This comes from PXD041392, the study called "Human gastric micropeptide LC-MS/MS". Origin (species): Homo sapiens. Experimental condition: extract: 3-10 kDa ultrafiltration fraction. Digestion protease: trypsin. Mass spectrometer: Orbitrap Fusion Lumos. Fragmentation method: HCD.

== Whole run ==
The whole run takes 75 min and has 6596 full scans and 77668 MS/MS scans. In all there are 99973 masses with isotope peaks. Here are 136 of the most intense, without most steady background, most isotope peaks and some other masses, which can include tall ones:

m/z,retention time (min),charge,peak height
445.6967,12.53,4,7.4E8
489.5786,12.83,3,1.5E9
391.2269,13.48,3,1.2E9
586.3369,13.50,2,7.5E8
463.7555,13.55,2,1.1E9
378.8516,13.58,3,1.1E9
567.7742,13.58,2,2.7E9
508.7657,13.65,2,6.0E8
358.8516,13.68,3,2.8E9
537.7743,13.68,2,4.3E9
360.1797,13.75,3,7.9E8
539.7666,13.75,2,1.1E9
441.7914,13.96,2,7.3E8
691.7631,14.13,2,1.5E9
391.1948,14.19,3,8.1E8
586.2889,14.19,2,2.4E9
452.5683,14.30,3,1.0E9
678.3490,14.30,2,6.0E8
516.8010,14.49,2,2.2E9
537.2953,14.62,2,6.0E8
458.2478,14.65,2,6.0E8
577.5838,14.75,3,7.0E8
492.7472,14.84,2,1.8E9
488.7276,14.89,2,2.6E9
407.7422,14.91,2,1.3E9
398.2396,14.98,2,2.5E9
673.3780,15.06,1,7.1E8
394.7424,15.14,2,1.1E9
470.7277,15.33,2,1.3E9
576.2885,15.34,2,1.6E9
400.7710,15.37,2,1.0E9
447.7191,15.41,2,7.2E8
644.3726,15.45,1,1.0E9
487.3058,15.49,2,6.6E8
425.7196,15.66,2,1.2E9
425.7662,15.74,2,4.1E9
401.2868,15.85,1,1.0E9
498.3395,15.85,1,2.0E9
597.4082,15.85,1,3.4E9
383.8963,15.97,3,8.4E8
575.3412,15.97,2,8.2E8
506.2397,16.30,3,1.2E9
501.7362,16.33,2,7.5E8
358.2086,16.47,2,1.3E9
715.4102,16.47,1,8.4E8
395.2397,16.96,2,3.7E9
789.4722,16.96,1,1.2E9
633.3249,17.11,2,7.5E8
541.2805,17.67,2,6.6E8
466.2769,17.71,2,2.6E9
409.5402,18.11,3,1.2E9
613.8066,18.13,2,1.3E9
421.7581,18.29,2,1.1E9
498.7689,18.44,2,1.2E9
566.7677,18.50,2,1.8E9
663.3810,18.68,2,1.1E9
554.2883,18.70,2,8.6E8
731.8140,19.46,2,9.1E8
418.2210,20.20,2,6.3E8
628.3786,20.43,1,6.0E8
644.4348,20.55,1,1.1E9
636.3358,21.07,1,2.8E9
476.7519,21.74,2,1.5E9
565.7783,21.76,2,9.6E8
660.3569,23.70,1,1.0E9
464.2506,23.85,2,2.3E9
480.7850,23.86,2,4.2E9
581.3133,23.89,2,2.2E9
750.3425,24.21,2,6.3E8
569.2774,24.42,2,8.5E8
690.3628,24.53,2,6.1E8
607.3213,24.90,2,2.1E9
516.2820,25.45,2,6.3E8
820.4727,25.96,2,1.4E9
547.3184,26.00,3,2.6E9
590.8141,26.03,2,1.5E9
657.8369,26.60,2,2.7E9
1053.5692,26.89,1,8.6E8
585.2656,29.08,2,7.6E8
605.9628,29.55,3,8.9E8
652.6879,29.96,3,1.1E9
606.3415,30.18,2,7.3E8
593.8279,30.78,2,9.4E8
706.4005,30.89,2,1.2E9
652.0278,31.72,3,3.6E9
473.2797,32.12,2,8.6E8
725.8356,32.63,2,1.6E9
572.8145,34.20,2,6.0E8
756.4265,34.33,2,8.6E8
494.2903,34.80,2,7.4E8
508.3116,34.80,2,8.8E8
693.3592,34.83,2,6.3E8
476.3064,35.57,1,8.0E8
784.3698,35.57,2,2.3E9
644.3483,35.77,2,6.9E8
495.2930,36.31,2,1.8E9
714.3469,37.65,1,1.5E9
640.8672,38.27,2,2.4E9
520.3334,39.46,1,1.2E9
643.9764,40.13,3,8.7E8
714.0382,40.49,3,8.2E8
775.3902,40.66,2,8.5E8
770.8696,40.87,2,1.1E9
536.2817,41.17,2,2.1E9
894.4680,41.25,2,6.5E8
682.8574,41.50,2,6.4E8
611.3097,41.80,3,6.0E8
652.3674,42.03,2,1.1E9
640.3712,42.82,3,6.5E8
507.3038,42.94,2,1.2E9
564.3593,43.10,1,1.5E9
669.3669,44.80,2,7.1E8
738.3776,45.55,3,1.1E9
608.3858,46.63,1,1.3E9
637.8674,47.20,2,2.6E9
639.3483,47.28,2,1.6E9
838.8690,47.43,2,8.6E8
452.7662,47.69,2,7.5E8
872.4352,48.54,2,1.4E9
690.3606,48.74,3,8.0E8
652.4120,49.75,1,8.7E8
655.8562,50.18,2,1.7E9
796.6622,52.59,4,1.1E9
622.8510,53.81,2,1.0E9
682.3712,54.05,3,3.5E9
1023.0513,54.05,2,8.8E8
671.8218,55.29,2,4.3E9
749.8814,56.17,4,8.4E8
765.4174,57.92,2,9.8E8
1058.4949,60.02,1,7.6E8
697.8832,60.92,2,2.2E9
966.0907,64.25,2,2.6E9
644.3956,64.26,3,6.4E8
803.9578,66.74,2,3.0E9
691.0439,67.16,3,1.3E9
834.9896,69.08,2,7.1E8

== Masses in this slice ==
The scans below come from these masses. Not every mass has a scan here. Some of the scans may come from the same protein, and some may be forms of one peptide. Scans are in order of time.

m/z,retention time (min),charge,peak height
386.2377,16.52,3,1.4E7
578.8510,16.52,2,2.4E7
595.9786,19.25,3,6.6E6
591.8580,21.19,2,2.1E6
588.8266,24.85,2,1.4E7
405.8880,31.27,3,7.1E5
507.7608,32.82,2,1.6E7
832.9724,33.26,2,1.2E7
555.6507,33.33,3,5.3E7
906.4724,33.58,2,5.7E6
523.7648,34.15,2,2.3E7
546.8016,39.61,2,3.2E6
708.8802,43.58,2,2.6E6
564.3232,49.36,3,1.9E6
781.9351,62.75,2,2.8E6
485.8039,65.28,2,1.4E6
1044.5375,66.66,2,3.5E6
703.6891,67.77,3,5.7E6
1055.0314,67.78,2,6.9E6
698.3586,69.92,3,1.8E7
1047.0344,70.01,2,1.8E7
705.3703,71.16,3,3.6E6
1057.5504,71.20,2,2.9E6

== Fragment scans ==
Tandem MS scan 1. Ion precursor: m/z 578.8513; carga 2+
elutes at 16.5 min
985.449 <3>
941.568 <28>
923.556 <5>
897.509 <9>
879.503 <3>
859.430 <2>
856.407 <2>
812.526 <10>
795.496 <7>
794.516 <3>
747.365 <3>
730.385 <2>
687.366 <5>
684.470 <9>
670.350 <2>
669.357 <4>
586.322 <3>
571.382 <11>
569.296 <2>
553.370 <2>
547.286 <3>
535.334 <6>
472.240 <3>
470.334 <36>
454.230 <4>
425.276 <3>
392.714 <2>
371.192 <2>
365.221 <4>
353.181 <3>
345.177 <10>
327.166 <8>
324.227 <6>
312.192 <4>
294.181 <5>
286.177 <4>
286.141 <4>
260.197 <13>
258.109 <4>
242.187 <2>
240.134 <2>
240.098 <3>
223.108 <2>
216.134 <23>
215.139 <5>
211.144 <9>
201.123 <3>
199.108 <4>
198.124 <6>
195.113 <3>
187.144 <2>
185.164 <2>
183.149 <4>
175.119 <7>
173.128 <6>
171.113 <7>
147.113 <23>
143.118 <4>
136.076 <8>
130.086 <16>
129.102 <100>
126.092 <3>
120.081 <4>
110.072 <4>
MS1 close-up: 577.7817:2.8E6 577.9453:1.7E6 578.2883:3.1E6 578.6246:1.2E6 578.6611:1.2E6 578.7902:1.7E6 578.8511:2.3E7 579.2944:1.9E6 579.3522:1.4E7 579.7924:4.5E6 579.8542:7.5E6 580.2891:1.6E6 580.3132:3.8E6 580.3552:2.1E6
Assigned peaks:
147.11 y1 +K
260.20 y2 +I
470.33 y4 +PL
571.38 y5 +T
684.47 y6 +L
812.53 y7 +Q
941.57 y8 +E
535.33 y9++ +K
216.13 b2 +SK
345.18 b3 +E
586.32 b5 +QL
687.37 b6 +T
392.71 b7++ +P
897.51 b8 +L
129.10 y1-H2O
130.09 y1-NH3
242.19 y2-H2O
553.37 y5-H2O
794.52 y7-H2O
795.50 y7-NH3
923.56 y8-H2O
198.12 b2-H2O
199.11 b2-NH3
327.17 b3-H2O
569.30 b5-NH3
669.36 b6-H2O
183.15 internal PL-CO
187.14 internal LT-CO
211.14 internal PL
215.14 internal LT
240.10 internal EQ-H2O
258.11 internal EQ
294.18 internal LTP-H2O
312.19 internal LTP
324.23 internal PLI
353.18 internal EQL-H2O
371.19 internal EQL
425.28 internal LTPL
472.24 internal EQLT
Suggested sequence: SKEQLTPLIK
Certainty: 99%
Lower-ranked matches: n/a
Source protein: Apolipoprotein A-II (APOA2, P02652)

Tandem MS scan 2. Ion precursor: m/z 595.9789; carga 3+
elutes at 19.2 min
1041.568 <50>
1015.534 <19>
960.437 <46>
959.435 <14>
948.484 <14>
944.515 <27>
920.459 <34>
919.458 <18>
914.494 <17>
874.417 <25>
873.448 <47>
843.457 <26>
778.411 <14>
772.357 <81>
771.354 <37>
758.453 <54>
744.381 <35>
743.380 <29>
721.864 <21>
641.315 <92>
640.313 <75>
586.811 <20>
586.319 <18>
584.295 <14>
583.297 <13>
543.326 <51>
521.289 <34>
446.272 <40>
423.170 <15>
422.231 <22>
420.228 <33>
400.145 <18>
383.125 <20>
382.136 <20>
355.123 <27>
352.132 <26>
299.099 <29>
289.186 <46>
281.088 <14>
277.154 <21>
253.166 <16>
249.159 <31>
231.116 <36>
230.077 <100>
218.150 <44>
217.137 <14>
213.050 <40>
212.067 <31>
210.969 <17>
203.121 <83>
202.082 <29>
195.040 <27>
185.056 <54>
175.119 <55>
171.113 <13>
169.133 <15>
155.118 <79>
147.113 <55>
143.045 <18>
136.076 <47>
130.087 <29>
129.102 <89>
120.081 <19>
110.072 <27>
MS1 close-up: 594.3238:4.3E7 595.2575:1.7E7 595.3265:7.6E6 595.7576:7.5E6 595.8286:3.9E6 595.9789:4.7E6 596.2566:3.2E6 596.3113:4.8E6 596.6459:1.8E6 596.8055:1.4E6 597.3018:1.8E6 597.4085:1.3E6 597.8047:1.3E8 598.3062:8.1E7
Assigned peaks:
175.12 y1 +R
446.27 y4 +GTI
543.33 y5 +P
758.45 y7 +SK
944.52 y9 +AD
1041.57 y10 +P
521.29 y10++
721.86 y14++
778.41 y15++ +L
231.12 b2 +VM
203.12 a2
Suggested sequence: VMLGETNPADSKPGTIR
Certainty: 99%
Lower-ranked matches: n/a
Source protein: Isoform 3 of Nucleoside diphosphate kinase B (NME2, P22392-2) (or a close relative)
Probably mixed in: DNSTMGYMAAK [z=2] - y1 147.11, y2 218.15, b2 230.08, y3 289.19, y4 420.23, y6 640.31, y7 771.35, y9 959.44

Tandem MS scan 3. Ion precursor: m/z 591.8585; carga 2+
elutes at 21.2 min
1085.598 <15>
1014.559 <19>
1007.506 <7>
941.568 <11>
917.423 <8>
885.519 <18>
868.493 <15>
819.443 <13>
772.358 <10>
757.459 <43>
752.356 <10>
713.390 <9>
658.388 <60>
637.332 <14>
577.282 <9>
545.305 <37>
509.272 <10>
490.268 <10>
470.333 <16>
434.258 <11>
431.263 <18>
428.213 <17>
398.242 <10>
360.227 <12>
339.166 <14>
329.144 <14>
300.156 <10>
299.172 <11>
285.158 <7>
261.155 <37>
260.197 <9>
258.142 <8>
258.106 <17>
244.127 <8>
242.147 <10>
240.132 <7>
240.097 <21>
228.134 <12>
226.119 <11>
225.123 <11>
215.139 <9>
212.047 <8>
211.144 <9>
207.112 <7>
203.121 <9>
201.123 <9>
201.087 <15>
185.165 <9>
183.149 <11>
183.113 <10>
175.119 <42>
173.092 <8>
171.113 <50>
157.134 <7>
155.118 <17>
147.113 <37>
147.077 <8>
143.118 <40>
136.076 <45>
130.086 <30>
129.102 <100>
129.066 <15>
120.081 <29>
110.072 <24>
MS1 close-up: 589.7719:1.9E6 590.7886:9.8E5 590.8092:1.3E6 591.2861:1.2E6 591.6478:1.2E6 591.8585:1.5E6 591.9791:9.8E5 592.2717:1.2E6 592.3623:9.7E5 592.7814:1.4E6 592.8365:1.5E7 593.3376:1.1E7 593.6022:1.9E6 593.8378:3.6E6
Assigned peaks:
147.11 y1 +K
260.20 y2 +I
470.33 y4 +PL
941.57 y8
242.15 b2 +[+26.0157]-SK
713.39 b6
129.10 y1-H2O
130.09 y1-NH3
225.12 b2-NH3
Suggested sequence: [+26.0157]-SKEQLTPLIK
Certainty: 35%
Lower-ranked matches: something else (65%)
Source protein: Apolipoprotein A-II (APOA2, P02652), if the peptide is right

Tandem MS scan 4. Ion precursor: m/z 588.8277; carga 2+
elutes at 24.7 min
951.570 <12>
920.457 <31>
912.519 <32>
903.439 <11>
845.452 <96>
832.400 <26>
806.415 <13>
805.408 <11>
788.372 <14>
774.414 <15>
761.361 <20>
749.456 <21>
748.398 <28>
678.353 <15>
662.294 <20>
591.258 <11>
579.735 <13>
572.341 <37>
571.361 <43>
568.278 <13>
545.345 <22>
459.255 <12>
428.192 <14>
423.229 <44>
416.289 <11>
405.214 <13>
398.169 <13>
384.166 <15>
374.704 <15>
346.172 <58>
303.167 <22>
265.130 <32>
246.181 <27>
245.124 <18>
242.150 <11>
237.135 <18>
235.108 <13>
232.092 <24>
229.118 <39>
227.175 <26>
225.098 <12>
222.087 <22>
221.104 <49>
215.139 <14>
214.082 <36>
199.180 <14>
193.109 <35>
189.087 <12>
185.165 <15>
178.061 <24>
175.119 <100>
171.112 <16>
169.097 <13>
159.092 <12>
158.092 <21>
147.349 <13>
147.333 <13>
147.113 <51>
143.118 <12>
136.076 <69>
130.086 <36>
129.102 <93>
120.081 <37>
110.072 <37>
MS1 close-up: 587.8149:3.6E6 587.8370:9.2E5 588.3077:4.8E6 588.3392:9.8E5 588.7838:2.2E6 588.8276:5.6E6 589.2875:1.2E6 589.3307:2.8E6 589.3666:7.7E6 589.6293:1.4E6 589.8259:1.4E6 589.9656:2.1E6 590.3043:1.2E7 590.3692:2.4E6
Assigned peaks:
147.11 y1 +K
246.18 y2 +V
416.29 y4 +AV
749.46 y7 +YAV
912.52 y8 +Y
265.13 b2 +[+26.0157]-TH
428.19 b3 +Y
591.26 b4 +Y
662.29 b5 +A
761.36 b6 +V
832.40 b7 +A
129.10 y1-H2O
130.09 y1-NH3
237.14 a2
242.15 internal AVA
398.17 internal YYA
405.21 internal YAVA
110.07 imm(H)
136.08 imm(Y)
Suggested sequence: [+26.0157]-THYYAVAVVK
Certainty: 65%
Lower-ranked matches: something else (35%)
Source protein: Lactotransferrin (LTF, P02788), if the peptide is right

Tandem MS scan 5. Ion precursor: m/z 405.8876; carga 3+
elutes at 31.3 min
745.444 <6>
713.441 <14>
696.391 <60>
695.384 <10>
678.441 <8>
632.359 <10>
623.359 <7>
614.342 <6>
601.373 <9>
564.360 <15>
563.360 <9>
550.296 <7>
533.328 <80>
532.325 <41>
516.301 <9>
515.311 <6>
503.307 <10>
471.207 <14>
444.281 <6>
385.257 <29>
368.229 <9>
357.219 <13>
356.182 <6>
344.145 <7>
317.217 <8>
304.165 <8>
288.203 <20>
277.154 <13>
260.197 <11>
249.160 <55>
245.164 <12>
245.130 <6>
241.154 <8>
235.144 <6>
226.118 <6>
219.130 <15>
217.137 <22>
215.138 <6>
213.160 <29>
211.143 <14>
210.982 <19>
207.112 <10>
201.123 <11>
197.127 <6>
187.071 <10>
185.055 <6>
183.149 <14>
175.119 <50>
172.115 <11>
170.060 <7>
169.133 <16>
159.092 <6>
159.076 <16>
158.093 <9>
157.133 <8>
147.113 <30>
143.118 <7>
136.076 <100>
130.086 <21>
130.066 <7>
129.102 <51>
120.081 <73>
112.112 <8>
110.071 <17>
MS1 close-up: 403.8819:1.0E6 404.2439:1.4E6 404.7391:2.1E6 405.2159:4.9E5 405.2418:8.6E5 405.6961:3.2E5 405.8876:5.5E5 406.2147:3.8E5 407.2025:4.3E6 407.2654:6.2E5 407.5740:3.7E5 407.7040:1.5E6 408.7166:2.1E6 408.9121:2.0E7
Assigned peaks:
147.11 y1 +K
260.20 y2 +L
632.36 y5 +EDK
745.44 y6 +L
241.15 b2 +[+26.0157]-TI
356.18 b3 +D
471.21 b4 +D
129.10 y1-H2O
130.09 y1-NH3
213.16 a2
Suggested sequence: [+26.0157]-TIDDLEDKLK
Certainty: 35%
Lower-ranked matches: something else (65%)
Source protein: Isoform 2 of Tropomyosin alpha-3 chain (TPM3, P06753-2), if the peptide is right

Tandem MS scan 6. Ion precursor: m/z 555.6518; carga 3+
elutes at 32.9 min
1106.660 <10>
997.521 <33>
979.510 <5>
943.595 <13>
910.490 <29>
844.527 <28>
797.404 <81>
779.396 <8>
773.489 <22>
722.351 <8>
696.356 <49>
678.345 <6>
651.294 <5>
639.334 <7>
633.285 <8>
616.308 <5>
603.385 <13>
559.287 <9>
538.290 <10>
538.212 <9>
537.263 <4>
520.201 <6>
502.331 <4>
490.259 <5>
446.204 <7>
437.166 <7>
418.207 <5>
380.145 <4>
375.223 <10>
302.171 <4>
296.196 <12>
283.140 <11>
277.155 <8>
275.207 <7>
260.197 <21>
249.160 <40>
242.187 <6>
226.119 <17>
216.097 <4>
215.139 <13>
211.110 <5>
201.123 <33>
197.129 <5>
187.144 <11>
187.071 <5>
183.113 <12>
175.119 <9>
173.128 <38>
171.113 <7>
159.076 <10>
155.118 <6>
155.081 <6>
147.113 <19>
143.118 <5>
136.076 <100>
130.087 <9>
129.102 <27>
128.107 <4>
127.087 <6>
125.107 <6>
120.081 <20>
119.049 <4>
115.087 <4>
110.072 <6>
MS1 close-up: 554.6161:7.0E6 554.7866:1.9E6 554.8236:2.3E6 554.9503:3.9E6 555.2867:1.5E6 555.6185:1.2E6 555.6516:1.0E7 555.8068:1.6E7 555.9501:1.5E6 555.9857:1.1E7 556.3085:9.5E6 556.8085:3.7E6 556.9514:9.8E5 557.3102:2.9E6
Assigned peaks:
147.11 y1 +K
275.21 y2 +K
502.33 y4 +NL
603.39 y5 +T
773.49 y7 +GI
844.53 y8 +A
943.60 y9 +V
1106.66 y10 +Y
277.16 b2 +YL
559.29 b5 +GPQ
722.35 b6 +Y
129.10 y1-H2O
130.09 y1-NH3
249.16 a2
283.14 internal GPQ
446.20 internal GPQY
616.31 internal PQYVAG
136.08 imm(Y)
Suggested sequence: YLGPQYVAGITNLKK
Certainty: 99%
Lower-ranked matches: n/a
Source protein: Lactotransferrin (LTF, P02788)
Probably mixed in: LSITGTYDLK [z=2] - b2 201.12, y2 260.20, y3 375.22, y4 538.29, y5 639.33, y6 696.36, y7 797.40, y8 910.49, y9 997.52

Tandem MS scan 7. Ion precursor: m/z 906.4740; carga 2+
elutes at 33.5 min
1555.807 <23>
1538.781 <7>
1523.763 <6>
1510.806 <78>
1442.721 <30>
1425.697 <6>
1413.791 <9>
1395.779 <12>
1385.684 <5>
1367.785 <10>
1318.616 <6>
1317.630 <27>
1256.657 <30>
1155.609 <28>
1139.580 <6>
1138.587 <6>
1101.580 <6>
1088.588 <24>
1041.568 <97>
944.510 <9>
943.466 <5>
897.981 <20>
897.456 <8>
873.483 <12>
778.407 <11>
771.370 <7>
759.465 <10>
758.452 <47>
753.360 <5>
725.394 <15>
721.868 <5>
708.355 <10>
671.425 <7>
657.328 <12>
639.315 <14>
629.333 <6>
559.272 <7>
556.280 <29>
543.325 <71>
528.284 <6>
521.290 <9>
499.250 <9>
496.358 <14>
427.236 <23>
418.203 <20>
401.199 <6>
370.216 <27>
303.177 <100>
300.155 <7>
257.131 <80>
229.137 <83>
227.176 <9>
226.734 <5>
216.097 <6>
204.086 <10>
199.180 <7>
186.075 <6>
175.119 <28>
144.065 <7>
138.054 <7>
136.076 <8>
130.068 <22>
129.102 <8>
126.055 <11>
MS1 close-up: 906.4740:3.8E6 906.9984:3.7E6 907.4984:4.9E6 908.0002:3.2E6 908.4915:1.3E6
Relative to scan 2, this peptide measures about 26.02 Da heavier. The peaks in common include scan 2's y1, y5, y7, y9, y10, y10++, y14++ and y15++. Shifted by that mass: scan 2's b2 to 257.13.
Assigned peaks:
175.12 y1 +R
543.33 y5
671.43 y6 +K
758.45 y7 +S
873.48 y8 +D
944.51 y9 +A
1041.57 y10 +P
521.29 y10++
1155.61 y11 +N
1256.66 y12 +T
1442.72 y14 +GE
721.87 y14++
1555.81 y15 +L
778.41 y15++
257.13 b2 +[+26.0157]-VM
370.22 b3 +L
427.24 b4 +G
556.28 b5 +E
657.33 b6 +T
771.37 b7 +N
1138.59 y11-NH3
1425.70 y14-NH3
1538.78 y15-NH3
639.32 b6-H2O
753.36 b7-H2O
229.14 a2
528.28 a5
629.33 a6
897.46 p-H2O++
216.10 internal TN
300.16 internal LGE
499.25 internal PADSK
1139.58 y11-NH3 isotope
Suggested sequence: [+26.0157]-VMLGETNPADSKPGTIR
Certainty: 80%
Lower-ranked matches: something else (20%)
Source protein: Isoform 3 of Nucleoside diphosphate kinase B (NME2, P22392-2) (or a close relative), if the peptide is right

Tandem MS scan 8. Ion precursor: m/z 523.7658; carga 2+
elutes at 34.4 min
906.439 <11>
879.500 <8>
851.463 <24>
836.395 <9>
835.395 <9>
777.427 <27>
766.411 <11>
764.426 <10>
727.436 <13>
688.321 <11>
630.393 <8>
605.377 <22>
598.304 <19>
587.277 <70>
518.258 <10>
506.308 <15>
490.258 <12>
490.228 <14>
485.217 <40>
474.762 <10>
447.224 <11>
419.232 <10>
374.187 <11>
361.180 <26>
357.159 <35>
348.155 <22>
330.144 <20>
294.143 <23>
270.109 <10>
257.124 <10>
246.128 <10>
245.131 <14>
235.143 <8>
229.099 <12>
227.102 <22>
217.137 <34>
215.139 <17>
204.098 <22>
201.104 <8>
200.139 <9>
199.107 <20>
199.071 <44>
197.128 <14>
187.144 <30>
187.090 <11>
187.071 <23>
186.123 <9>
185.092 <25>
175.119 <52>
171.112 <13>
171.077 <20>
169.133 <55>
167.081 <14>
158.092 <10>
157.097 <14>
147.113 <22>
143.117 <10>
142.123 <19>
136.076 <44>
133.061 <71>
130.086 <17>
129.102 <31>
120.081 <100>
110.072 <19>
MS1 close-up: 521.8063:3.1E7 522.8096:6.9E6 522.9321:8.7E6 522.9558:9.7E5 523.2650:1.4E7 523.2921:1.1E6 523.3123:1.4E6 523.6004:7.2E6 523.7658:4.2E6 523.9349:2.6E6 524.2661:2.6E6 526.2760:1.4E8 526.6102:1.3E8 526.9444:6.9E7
Assigned peaks:
175.12 y1 +R
506.31 y4 +AFI
605.38 y5 +V
777.43 y7 +GD
199.07 b2 +[+26.0157]-DG
270.11 b3 +A
158.09 y1-NH3
171.08 a2
120.08 imm(F)
Suggested sequence: [+26.0157]-DGAGDVAFIR
Certainty: 80%
Lower-ranked matches: something else (20%)
Source protein: Lactotransferrin (LTF, P02788), if the peptide is right

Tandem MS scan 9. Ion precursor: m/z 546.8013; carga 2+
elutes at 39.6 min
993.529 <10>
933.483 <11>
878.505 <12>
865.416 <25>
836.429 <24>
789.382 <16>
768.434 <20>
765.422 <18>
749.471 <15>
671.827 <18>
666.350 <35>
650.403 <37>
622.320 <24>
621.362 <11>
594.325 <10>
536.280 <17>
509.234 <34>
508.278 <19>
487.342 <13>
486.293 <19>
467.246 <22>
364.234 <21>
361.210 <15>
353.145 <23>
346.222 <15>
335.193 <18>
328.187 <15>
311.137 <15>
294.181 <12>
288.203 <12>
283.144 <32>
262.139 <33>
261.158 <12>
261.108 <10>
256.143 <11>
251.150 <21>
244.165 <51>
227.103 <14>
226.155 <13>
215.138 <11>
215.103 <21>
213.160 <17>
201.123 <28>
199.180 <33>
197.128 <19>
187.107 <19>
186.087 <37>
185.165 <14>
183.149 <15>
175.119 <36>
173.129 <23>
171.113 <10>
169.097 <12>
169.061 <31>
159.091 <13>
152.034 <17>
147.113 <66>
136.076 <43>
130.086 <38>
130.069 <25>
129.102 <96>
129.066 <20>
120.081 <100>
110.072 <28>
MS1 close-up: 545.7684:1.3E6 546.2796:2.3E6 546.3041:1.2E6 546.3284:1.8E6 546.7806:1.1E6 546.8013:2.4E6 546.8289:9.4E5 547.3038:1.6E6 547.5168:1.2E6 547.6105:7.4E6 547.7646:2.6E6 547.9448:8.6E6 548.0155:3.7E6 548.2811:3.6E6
Assigned peaks:
147.11 y1 +K
335.19 y3 +TS
666.35 y6 +TMV
765.42 y7 +V
878.51 y8 +L
993.53 y9 +D
215.10 b2 +VD
328.19 b3 +L
129.10 y1-H2O
130.09 y1-NH3
187.11 a2
Suggested sequence: VDLVTMVTSK
Certainty: 99%
Lower-ranked matches: n/a
Source protein: Glutamine-dependent NAD(+) synthetase (NADSYN1, Q6IA69)
Probably mixed in: GQLSDDEKFLFVDK [z=3] - b2 186.09, y2 262.14, y3 361.21, y4 508.28, y5 621.36, y6 768.43

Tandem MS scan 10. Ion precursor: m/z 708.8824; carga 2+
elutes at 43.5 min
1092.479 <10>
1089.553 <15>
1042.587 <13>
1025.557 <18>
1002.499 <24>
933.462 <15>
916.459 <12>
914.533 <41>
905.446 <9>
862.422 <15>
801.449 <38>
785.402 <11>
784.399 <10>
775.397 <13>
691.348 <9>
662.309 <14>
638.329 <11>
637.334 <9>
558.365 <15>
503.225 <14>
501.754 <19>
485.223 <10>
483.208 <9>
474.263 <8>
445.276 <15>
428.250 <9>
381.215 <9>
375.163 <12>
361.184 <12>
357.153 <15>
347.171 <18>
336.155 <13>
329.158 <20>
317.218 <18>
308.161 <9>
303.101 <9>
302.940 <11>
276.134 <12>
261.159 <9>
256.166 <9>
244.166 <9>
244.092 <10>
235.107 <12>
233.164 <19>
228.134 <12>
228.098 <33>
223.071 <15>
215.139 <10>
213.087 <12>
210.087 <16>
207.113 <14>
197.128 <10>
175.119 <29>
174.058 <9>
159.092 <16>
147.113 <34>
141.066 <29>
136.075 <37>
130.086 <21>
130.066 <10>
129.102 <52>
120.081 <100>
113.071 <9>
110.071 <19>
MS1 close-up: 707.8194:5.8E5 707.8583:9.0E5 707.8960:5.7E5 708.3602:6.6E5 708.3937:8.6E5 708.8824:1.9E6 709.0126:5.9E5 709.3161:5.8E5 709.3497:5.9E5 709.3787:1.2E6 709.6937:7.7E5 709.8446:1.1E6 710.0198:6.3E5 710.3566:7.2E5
Assigned peaks:
147.11 y1 +K
317.22 y3 +GL
445.28 y4 +Q
558.37 y5 +L
801.45 y7 +NE
914.53 y8 +L
1042.59 y9 +Q
141.07 b2 +[+26.0157]-GG
228.10 b3 +S
375.16 b4 +F
503.23 b5 +Q
129.10 y1-H2O
130.09 y1-NH3
428.25 y4-NH3
1025.56 y9-NH3
210.09 b3-H2O
357.15 b4-H2O
113.07 a2
347.17 a4
207.11 internal SF-CO
228.13 internal LN
235.11 internal SF
244.09 internal NE
276.13 internal FQ
120.08 imm(F)
Suggested sequence: [+26.0157]-GGSFQLNELQGLK
Certainty: 85%
Lower-ranked matches: something else (15%)
Source protein: Lactotransferrin (LTF, P02788)

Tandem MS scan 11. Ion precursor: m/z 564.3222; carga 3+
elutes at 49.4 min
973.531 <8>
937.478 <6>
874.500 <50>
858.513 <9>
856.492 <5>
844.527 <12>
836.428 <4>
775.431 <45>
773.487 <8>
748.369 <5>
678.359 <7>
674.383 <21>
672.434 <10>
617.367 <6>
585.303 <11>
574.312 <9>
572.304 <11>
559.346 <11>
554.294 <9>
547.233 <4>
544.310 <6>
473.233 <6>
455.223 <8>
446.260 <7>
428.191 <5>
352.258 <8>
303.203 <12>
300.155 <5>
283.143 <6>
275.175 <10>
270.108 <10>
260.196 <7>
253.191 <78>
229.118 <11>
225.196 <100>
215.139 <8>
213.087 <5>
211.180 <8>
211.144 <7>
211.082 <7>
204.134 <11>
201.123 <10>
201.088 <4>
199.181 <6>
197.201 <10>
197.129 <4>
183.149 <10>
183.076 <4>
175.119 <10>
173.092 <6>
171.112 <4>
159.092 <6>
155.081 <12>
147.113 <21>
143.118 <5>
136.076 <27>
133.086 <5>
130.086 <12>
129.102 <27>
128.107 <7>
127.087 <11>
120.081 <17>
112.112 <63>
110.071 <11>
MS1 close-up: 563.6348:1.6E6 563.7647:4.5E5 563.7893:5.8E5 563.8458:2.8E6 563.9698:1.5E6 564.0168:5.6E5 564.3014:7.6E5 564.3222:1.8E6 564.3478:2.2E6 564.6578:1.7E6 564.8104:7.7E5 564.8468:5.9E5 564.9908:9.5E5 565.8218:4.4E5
Assigned peaks:
147.11 y1 +K
773.49 y7
844.53 y8 +A
585.30 b5
748.37 b6 +Y
129.10 y1-H2O
130.09 y1-NH3
275.18 a2
136.08 imm(Y)
Suggested sequence: [+26.0157]-YLGPQYVAGITNLKK
Certainty: 40%
Lower-ranked matches: something else (60%)
Source protein: Lactotransferrin (LTF, P02788), if the peptide is right

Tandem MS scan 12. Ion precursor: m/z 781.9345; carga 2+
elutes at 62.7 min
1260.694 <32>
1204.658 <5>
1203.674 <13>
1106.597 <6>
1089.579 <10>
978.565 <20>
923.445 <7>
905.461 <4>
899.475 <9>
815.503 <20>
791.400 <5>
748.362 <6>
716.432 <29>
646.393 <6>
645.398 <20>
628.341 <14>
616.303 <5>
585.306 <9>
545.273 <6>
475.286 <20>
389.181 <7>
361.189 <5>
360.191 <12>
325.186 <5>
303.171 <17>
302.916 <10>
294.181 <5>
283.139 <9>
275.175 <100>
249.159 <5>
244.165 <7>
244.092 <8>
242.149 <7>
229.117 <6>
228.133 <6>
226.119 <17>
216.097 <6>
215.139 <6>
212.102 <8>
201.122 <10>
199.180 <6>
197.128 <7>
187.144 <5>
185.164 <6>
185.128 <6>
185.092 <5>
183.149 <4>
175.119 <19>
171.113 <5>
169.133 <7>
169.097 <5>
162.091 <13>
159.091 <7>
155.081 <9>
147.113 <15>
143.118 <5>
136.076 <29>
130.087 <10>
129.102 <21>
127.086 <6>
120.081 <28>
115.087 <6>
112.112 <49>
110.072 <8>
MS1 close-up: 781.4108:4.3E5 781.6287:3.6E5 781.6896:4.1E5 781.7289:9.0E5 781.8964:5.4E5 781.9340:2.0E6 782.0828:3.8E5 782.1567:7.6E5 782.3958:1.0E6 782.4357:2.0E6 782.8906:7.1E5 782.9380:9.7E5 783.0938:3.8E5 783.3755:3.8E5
Assigned peaks:
147.11 y1 +K
475.29 y4 +TNL
645.40 y6 +GI
716.43 y7 +A
815.50 y8 +V
978.57 y9 +Y
1203.67 y11 +PQ
1260.69 y12 +G
303.17 b2 +[+26.0157]-YL
360.19 b3 +G
585.31 b5 +PQ
748.36 b6 +Y
129.10 y1-H2O
130.09 y1-NH3
1089.58 y10-NH3
162.09 a1
275.18 a2
127.09 internal GP-CO
143.12 internal LG-CO
155.08 internal GP
171.11 internal LG
187.14 internal IT-CO
197.13 internal IT-H2O
215.14 internal IT
216.10 internal TN
226.12 internal PQ
228.13 internal NL
242.15 internal AGI
283.14 internal GPQ
389.18 internal PQY
136.08 imm(Y)
Suggested sequence: [+26.0157]-YLGPQYVAGITNLK
Certainty: 85%
Lower-ranked matches: something else (15%)
Source protein: Lactotransferrin (LTF, P02788)

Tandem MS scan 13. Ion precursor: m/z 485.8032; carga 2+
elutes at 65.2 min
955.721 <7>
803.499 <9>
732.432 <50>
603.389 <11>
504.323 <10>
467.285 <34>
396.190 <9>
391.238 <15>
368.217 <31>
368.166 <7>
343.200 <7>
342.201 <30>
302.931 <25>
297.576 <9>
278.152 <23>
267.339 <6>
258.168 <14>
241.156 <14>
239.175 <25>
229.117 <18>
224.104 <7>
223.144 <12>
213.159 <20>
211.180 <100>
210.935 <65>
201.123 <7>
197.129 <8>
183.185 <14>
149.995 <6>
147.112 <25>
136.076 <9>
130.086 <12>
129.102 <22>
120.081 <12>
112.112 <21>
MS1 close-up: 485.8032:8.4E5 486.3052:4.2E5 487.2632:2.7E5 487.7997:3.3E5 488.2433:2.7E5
Assigned peaks:
147.11 y1 +K
278.15 y2 +M
391.24 y3 +L
504.32 y4 +L
603.39 y5 +V
732.43 y6 +E
239.18 b2 +[+26.0157]-IV
368.22 b3 +E
467.29 b4 +V
129.10 y1-H2O
130.09 y1-NH3
112.11 a1
211.18 a2
201.12 internal VE-CO
213.16 internal VL
229.12 internal VE
342.20 internal EVL
Suggested sequence: [+26.0157]-IVEVLLMK
Certainty: 85%
Lower-ranked matches: something else (15%)
Source protein: RNA-binding motif protein, X chromosome (RBMX, P38159) (or a close relative)

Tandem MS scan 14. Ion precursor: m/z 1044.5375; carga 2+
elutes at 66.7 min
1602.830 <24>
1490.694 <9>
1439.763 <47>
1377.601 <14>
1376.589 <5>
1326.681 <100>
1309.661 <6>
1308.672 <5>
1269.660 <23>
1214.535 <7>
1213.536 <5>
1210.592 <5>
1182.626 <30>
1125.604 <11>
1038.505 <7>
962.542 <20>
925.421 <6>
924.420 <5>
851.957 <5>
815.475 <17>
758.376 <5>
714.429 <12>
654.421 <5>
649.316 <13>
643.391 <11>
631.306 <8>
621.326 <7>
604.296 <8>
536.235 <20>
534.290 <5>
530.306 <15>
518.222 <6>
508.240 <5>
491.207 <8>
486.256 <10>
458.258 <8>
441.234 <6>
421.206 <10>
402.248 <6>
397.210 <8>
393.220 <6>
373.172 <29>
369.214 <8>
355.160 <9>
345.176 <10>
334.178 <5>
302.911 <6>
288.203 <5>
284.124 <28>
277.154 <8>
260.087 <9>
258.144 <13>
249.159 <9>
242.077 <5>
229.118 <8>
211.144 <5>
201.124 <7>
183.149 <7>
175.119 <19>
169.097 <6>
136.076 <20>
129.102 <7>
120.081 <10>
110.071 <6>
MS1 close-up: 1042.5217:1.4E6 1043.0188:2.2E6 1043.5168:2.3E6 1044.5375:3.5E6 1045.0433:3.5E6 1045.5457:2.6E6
Assigned peaks:
175.12 y1 +R
288.20 y2 +L
402.25 y3 +N
530.31 y4 +Q
643.39 y5 +I
714.43 y6 +A
815.48 y7 +T
962.54 y8 +F
1125.60 y9 +Y
1182.63 y10 +G
1269.66 y11 +S
1326.68 y12 +G
1439.76 y13 +L
1602.83 y14 +Y
229.12 b2 +ID
373.17 b4 +SG
486.26 b5 +L
649.32 b6 +Y
1308.67 y12-H2O
1309.66 y12-NH3
355.16 b4-H2O
631.31 b6-H2O
201.12 a2
345.18 a4
458.26 a5
621.33 a6
242.08 internal DSG-H2O
249.16 internal LY-CO
258.14 internal SGL
260.09 internal DSG
277.15 internal LY
334.18 internal GLY
421.21 internal SGLY
120.08 imm(F)
136.08 imm(Y)
Suggested sequence: IDSGLYLGSGYFTAIQNLR
Certainty: 99%
Lower-ranked matches: n/a
Source protein: Lactotransferrin (LTF, P02788)

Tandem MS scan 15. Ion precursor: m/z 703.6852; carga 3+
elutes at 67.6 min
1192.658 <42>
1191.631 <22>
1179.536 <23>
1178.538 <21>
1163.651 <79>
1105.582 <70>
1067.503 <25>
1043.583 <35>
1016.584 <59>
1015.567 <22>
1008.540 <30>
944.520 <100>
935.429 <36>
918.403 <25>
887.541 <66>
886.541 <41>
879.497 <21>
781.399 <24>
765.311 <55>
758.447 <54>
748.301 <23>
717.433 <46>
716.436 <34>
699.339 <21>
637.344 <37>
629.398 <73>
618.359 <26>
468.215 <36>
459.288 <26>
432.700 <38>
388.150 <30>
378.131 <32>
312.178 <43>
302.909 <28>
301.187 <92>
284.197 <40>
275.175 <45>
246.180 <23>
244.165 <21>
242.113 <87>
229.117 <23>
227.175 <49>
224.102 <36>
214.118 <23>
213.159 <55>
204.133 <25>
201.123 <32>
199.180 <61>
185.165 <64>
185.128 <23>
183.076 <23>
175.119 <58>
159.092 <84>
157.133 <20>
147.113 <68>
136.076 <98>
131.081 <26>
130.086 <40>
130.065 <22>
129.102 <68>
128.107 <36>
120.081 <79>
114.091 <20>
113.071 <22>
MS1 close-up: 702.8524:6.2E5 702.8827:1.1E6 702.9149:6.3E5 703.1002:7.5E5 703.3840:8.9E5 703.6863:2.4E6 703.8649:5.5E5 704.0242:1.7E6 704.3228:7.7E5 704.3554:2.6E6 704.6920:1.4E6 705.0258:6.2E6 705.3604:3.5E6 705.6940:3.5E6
Assigned peaks:
147.11 y1 +K
246.18 y2 +V
459.29 y4 +NV
629.40 y6 +GL
758.45 y7 +E
944.52 y8 +W
1043.58 y9 +V
765.31 b7
935.43 b9 +VA
129.10 y1-H2O
130.09 y1-NH3
748.30 b7-NH3
918.40 b9-NH3
224.10 internal SGP-H2O
242.11 internal SGP
136.08 imm(Y)
159.09 imm(W)
Suggested sequence: YM[+15.9949]NSGPVVAMVWEGLNVVK
Certainty: 99%
Lower-ranked matches: n/a
Source protein: Isoform 3 of Nucleoside diphosphate kinase B (NME2, P22392-2) (or a close relative)

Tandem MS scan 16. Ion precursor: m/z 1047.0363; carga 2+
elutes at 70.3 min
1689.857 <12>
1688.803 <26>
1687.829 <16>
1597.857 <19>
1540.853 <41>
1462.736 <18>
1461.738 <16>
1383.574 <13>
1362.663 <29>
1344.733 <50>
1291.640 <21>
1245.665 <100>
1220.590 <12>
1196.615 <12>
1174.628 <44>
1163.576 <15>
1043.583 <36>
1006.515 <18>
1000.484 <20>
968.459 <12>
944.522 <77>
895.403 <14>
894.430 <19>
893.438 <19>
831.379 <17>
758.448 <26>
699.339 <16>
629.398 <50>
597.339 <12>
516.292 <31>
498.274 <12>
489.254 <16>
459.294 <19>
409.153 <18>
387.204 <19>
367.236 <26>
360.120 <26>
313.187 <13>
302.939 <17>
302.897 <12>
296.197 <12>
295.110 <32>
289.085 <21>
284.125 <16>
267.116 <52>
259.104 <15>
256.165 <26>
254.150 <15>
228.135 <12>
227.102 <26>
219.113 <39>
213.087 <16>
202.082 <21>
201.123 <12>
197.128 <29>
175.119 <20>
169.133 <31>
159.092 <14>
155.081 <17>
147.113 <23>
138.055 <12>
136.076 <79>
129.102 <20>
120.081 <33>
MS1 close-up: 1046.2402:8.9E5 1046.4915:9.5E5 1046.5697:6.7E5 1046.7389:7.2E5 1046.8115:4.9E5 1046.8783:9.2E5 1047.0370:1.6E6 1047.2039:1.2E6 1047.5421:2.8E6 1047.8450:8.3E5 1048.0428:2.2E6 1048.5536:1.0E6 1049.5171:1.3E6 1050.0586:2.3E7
Compared with scan 15, this peptide measures about 15.98 Da lighter. Recurring here: that scan's y1, y4, y6, y7, y8 and y9.
Assigned peaks:
147.11 y1 +K
459.29 y4 +NVV
629.40 y6 +GL
758.45 y7 +E
944.52 y8 +W
1043.58 y9 +V
1174.63 y10 +M
1245.67 y11 +A
1344.73 y12 +V
1540.85 y14 +PV
1597.86 y15 +G
295.11 b2 +YM
409.15 b3 +N
129.10 y1-H2O
831.38 b8-NH3
267.12 a2
155.08 internal GP
169.13 internal PV-CO
197.13 internal PV
202.08 internal NS
228.14 internal LN
254.15 internal GPV
259.10 internal NSG
296.20 internal PVV
313.19 internal NVV
367.24 internal PVVA
498.27 internal PVVAM
597.34 internal PVVAMV
136.08 imm(Y)
159.09 imm(W)
Suggested sequence: YMNSGPVVAMVWEGLNVVK
Certainty: 99%
Lower-ranked matches: n/a
Source protein: Isoform 3 of Nucleoside diphosphate kinase B (NME2, P22392-2) (or a close relative)

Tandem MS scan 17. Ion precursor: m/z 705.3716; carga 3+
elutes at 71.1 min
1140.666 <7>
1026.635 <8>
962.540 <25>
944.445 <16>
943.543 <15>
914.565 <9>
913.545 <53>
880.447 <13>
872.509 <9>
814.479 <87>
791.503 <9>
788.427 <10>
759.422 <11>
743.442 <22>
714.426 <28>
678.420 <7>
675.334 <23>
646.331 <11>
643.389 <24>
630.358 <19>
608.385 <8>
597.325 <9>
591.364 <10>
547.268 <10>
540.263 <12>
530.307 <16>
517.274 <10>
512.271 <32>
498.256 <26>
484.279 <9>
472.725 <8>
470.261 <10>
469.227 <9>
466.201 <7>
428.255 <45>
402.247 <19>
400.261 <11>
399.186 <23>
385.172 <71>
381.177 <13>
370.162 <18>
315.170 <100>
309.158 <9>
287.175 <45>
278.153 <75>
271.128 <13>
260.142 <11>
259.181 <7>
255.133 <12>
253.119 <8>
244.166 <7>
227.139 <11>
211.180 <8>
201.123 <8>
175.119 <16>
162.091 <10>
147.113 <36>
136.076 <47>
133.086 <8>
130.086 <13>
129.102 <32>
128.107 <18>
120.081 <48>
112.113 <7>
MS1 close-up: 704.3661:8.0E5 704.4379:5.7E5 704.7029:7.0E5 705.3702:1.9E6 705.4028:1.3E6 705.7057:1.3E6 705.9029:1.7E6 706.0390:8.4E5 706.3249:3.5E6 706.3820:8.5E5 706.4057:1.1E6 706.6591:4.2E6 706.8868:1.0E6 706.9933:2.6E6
Against scan 14, the neutral mass is about 26.03 Da heavier. Shared peaks include scan 14's y1, y3, y4, y5, y6 and y8. Shifted by that mass: scan 14's b6 to 675.33.
Assigned peaks:
175.12 y1 +R
402.25 y3 +NL
530.31 y4 +Q
643.39 y5 +I
714.43 y6 +A
962.54 y8 +FT
255.13 b2 +[+26.0157]-ID
399.19 b4 +SG
512.27 b5 +L
675.33 b6 +Y
788.43 b7 +L
381.18 b4-H2O
112.11 a1
227.14 a2
484.28 a5
120.08 imm(F)
136.08 imm(Y)
Suggested sequence: [+26.0157]-IDSGLYLGSGYFTAIQNLR
Certainty: 85%
Lower-ranked matches: something else (15%)
Source protein: Lactotransferrin (LTF, P02788)

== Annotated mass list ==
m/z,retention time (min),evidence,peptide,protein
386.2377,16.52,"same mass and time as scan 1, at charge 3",SKEQLTPLIK,APOA2
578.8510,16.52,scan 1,SKEQLTPLIK,APOA2
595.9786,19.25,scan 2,VMLGETNPADSKPGTIR,NME2 (or a close relative)
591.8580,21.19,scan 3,[+26.0157]-SKEQLTPLIK (only a guess),"APOA2, if the peptide is right"
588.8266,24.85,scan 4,[+26.0157]-THYYAVAVVK (uncertain),"LTF, if the peptide is right"
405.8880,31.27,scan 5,[+26.0157]-TIDDLEDKLK (only a guess),"TPM3, if the peptide is right"
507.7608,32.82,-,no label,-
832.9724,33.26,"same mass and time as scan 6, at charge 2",YLGPQYVAGITNLKK,LTF
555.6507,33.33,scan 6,YLGPQYVAGITNLKK,LTF
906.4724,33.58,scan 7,[+26.0157]-VMLGETNPADSKPGTIR (uncertain),"NME2 (or a close relative), if the peptide is right"
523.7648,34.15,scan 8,[+26.0157]-DGAGDVAFIR (uncertain),"LTF, if the peptide is right"
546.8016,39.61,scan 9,VDLVTMVTSK,NADSYN1
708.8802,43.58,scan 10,[+26.0157]-GGSFQLNELQGLK,LTF
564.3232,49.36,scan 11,[+26.0157]-YLGPQYVAGITNLKK (only a guess),"LTF, if the peptide is right"
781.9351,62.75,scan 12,[+26.0157]-YLGPQYVAGITNLK,LTF
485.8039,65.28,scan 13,[+26.0157]-IVEVLLMK,RBMX (or a close relative)
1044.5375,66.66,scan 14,IDSGLYLGSGYFTAIQNLR,LTF
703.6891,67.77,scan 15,YM[+15.9949]NSGPVVAMVWEGLNVVK,NME2 (or a close relative)
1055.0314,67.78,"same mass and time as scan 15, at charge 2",YM[+15.9949]NSGPVVAMVWEGLNVVK,NME2 (or a close relative)
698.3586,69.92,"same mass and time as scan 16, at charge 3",YMNSGPVVAMVWEGLNVVK,NME2 (or a close relative)
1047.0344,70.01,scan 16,YMNSGPVVAMVWEGLNVVK,NME2 (or a close relative)
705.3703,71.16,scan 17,[+26.0157]-IDSGLYLGSGYFTAIQNLR,LTF
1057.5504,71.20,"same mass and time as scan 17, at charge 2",[+26.0157]-IDSGLYLGSGYFTAIQNLR,LTF

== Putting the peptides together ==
- Scans 2, 15 and 16: 2 peptides of Isoform 3 of Nucleoside diphosphate kinase B (NME2, P22392-2). These scans cover residues 89-105 and 182-200 of its 267 residues. Each could also come from a close relative. Scan 7 may belong here too.
- Scans 6, 10, 12, 14 and 17: 4 peptides of Lactotransferrin (LTF, P02788). These scans cover residues 120-132, 333-351 and 681-695 of its 710 residues. Scans 4, 8 and 11 may belong here too.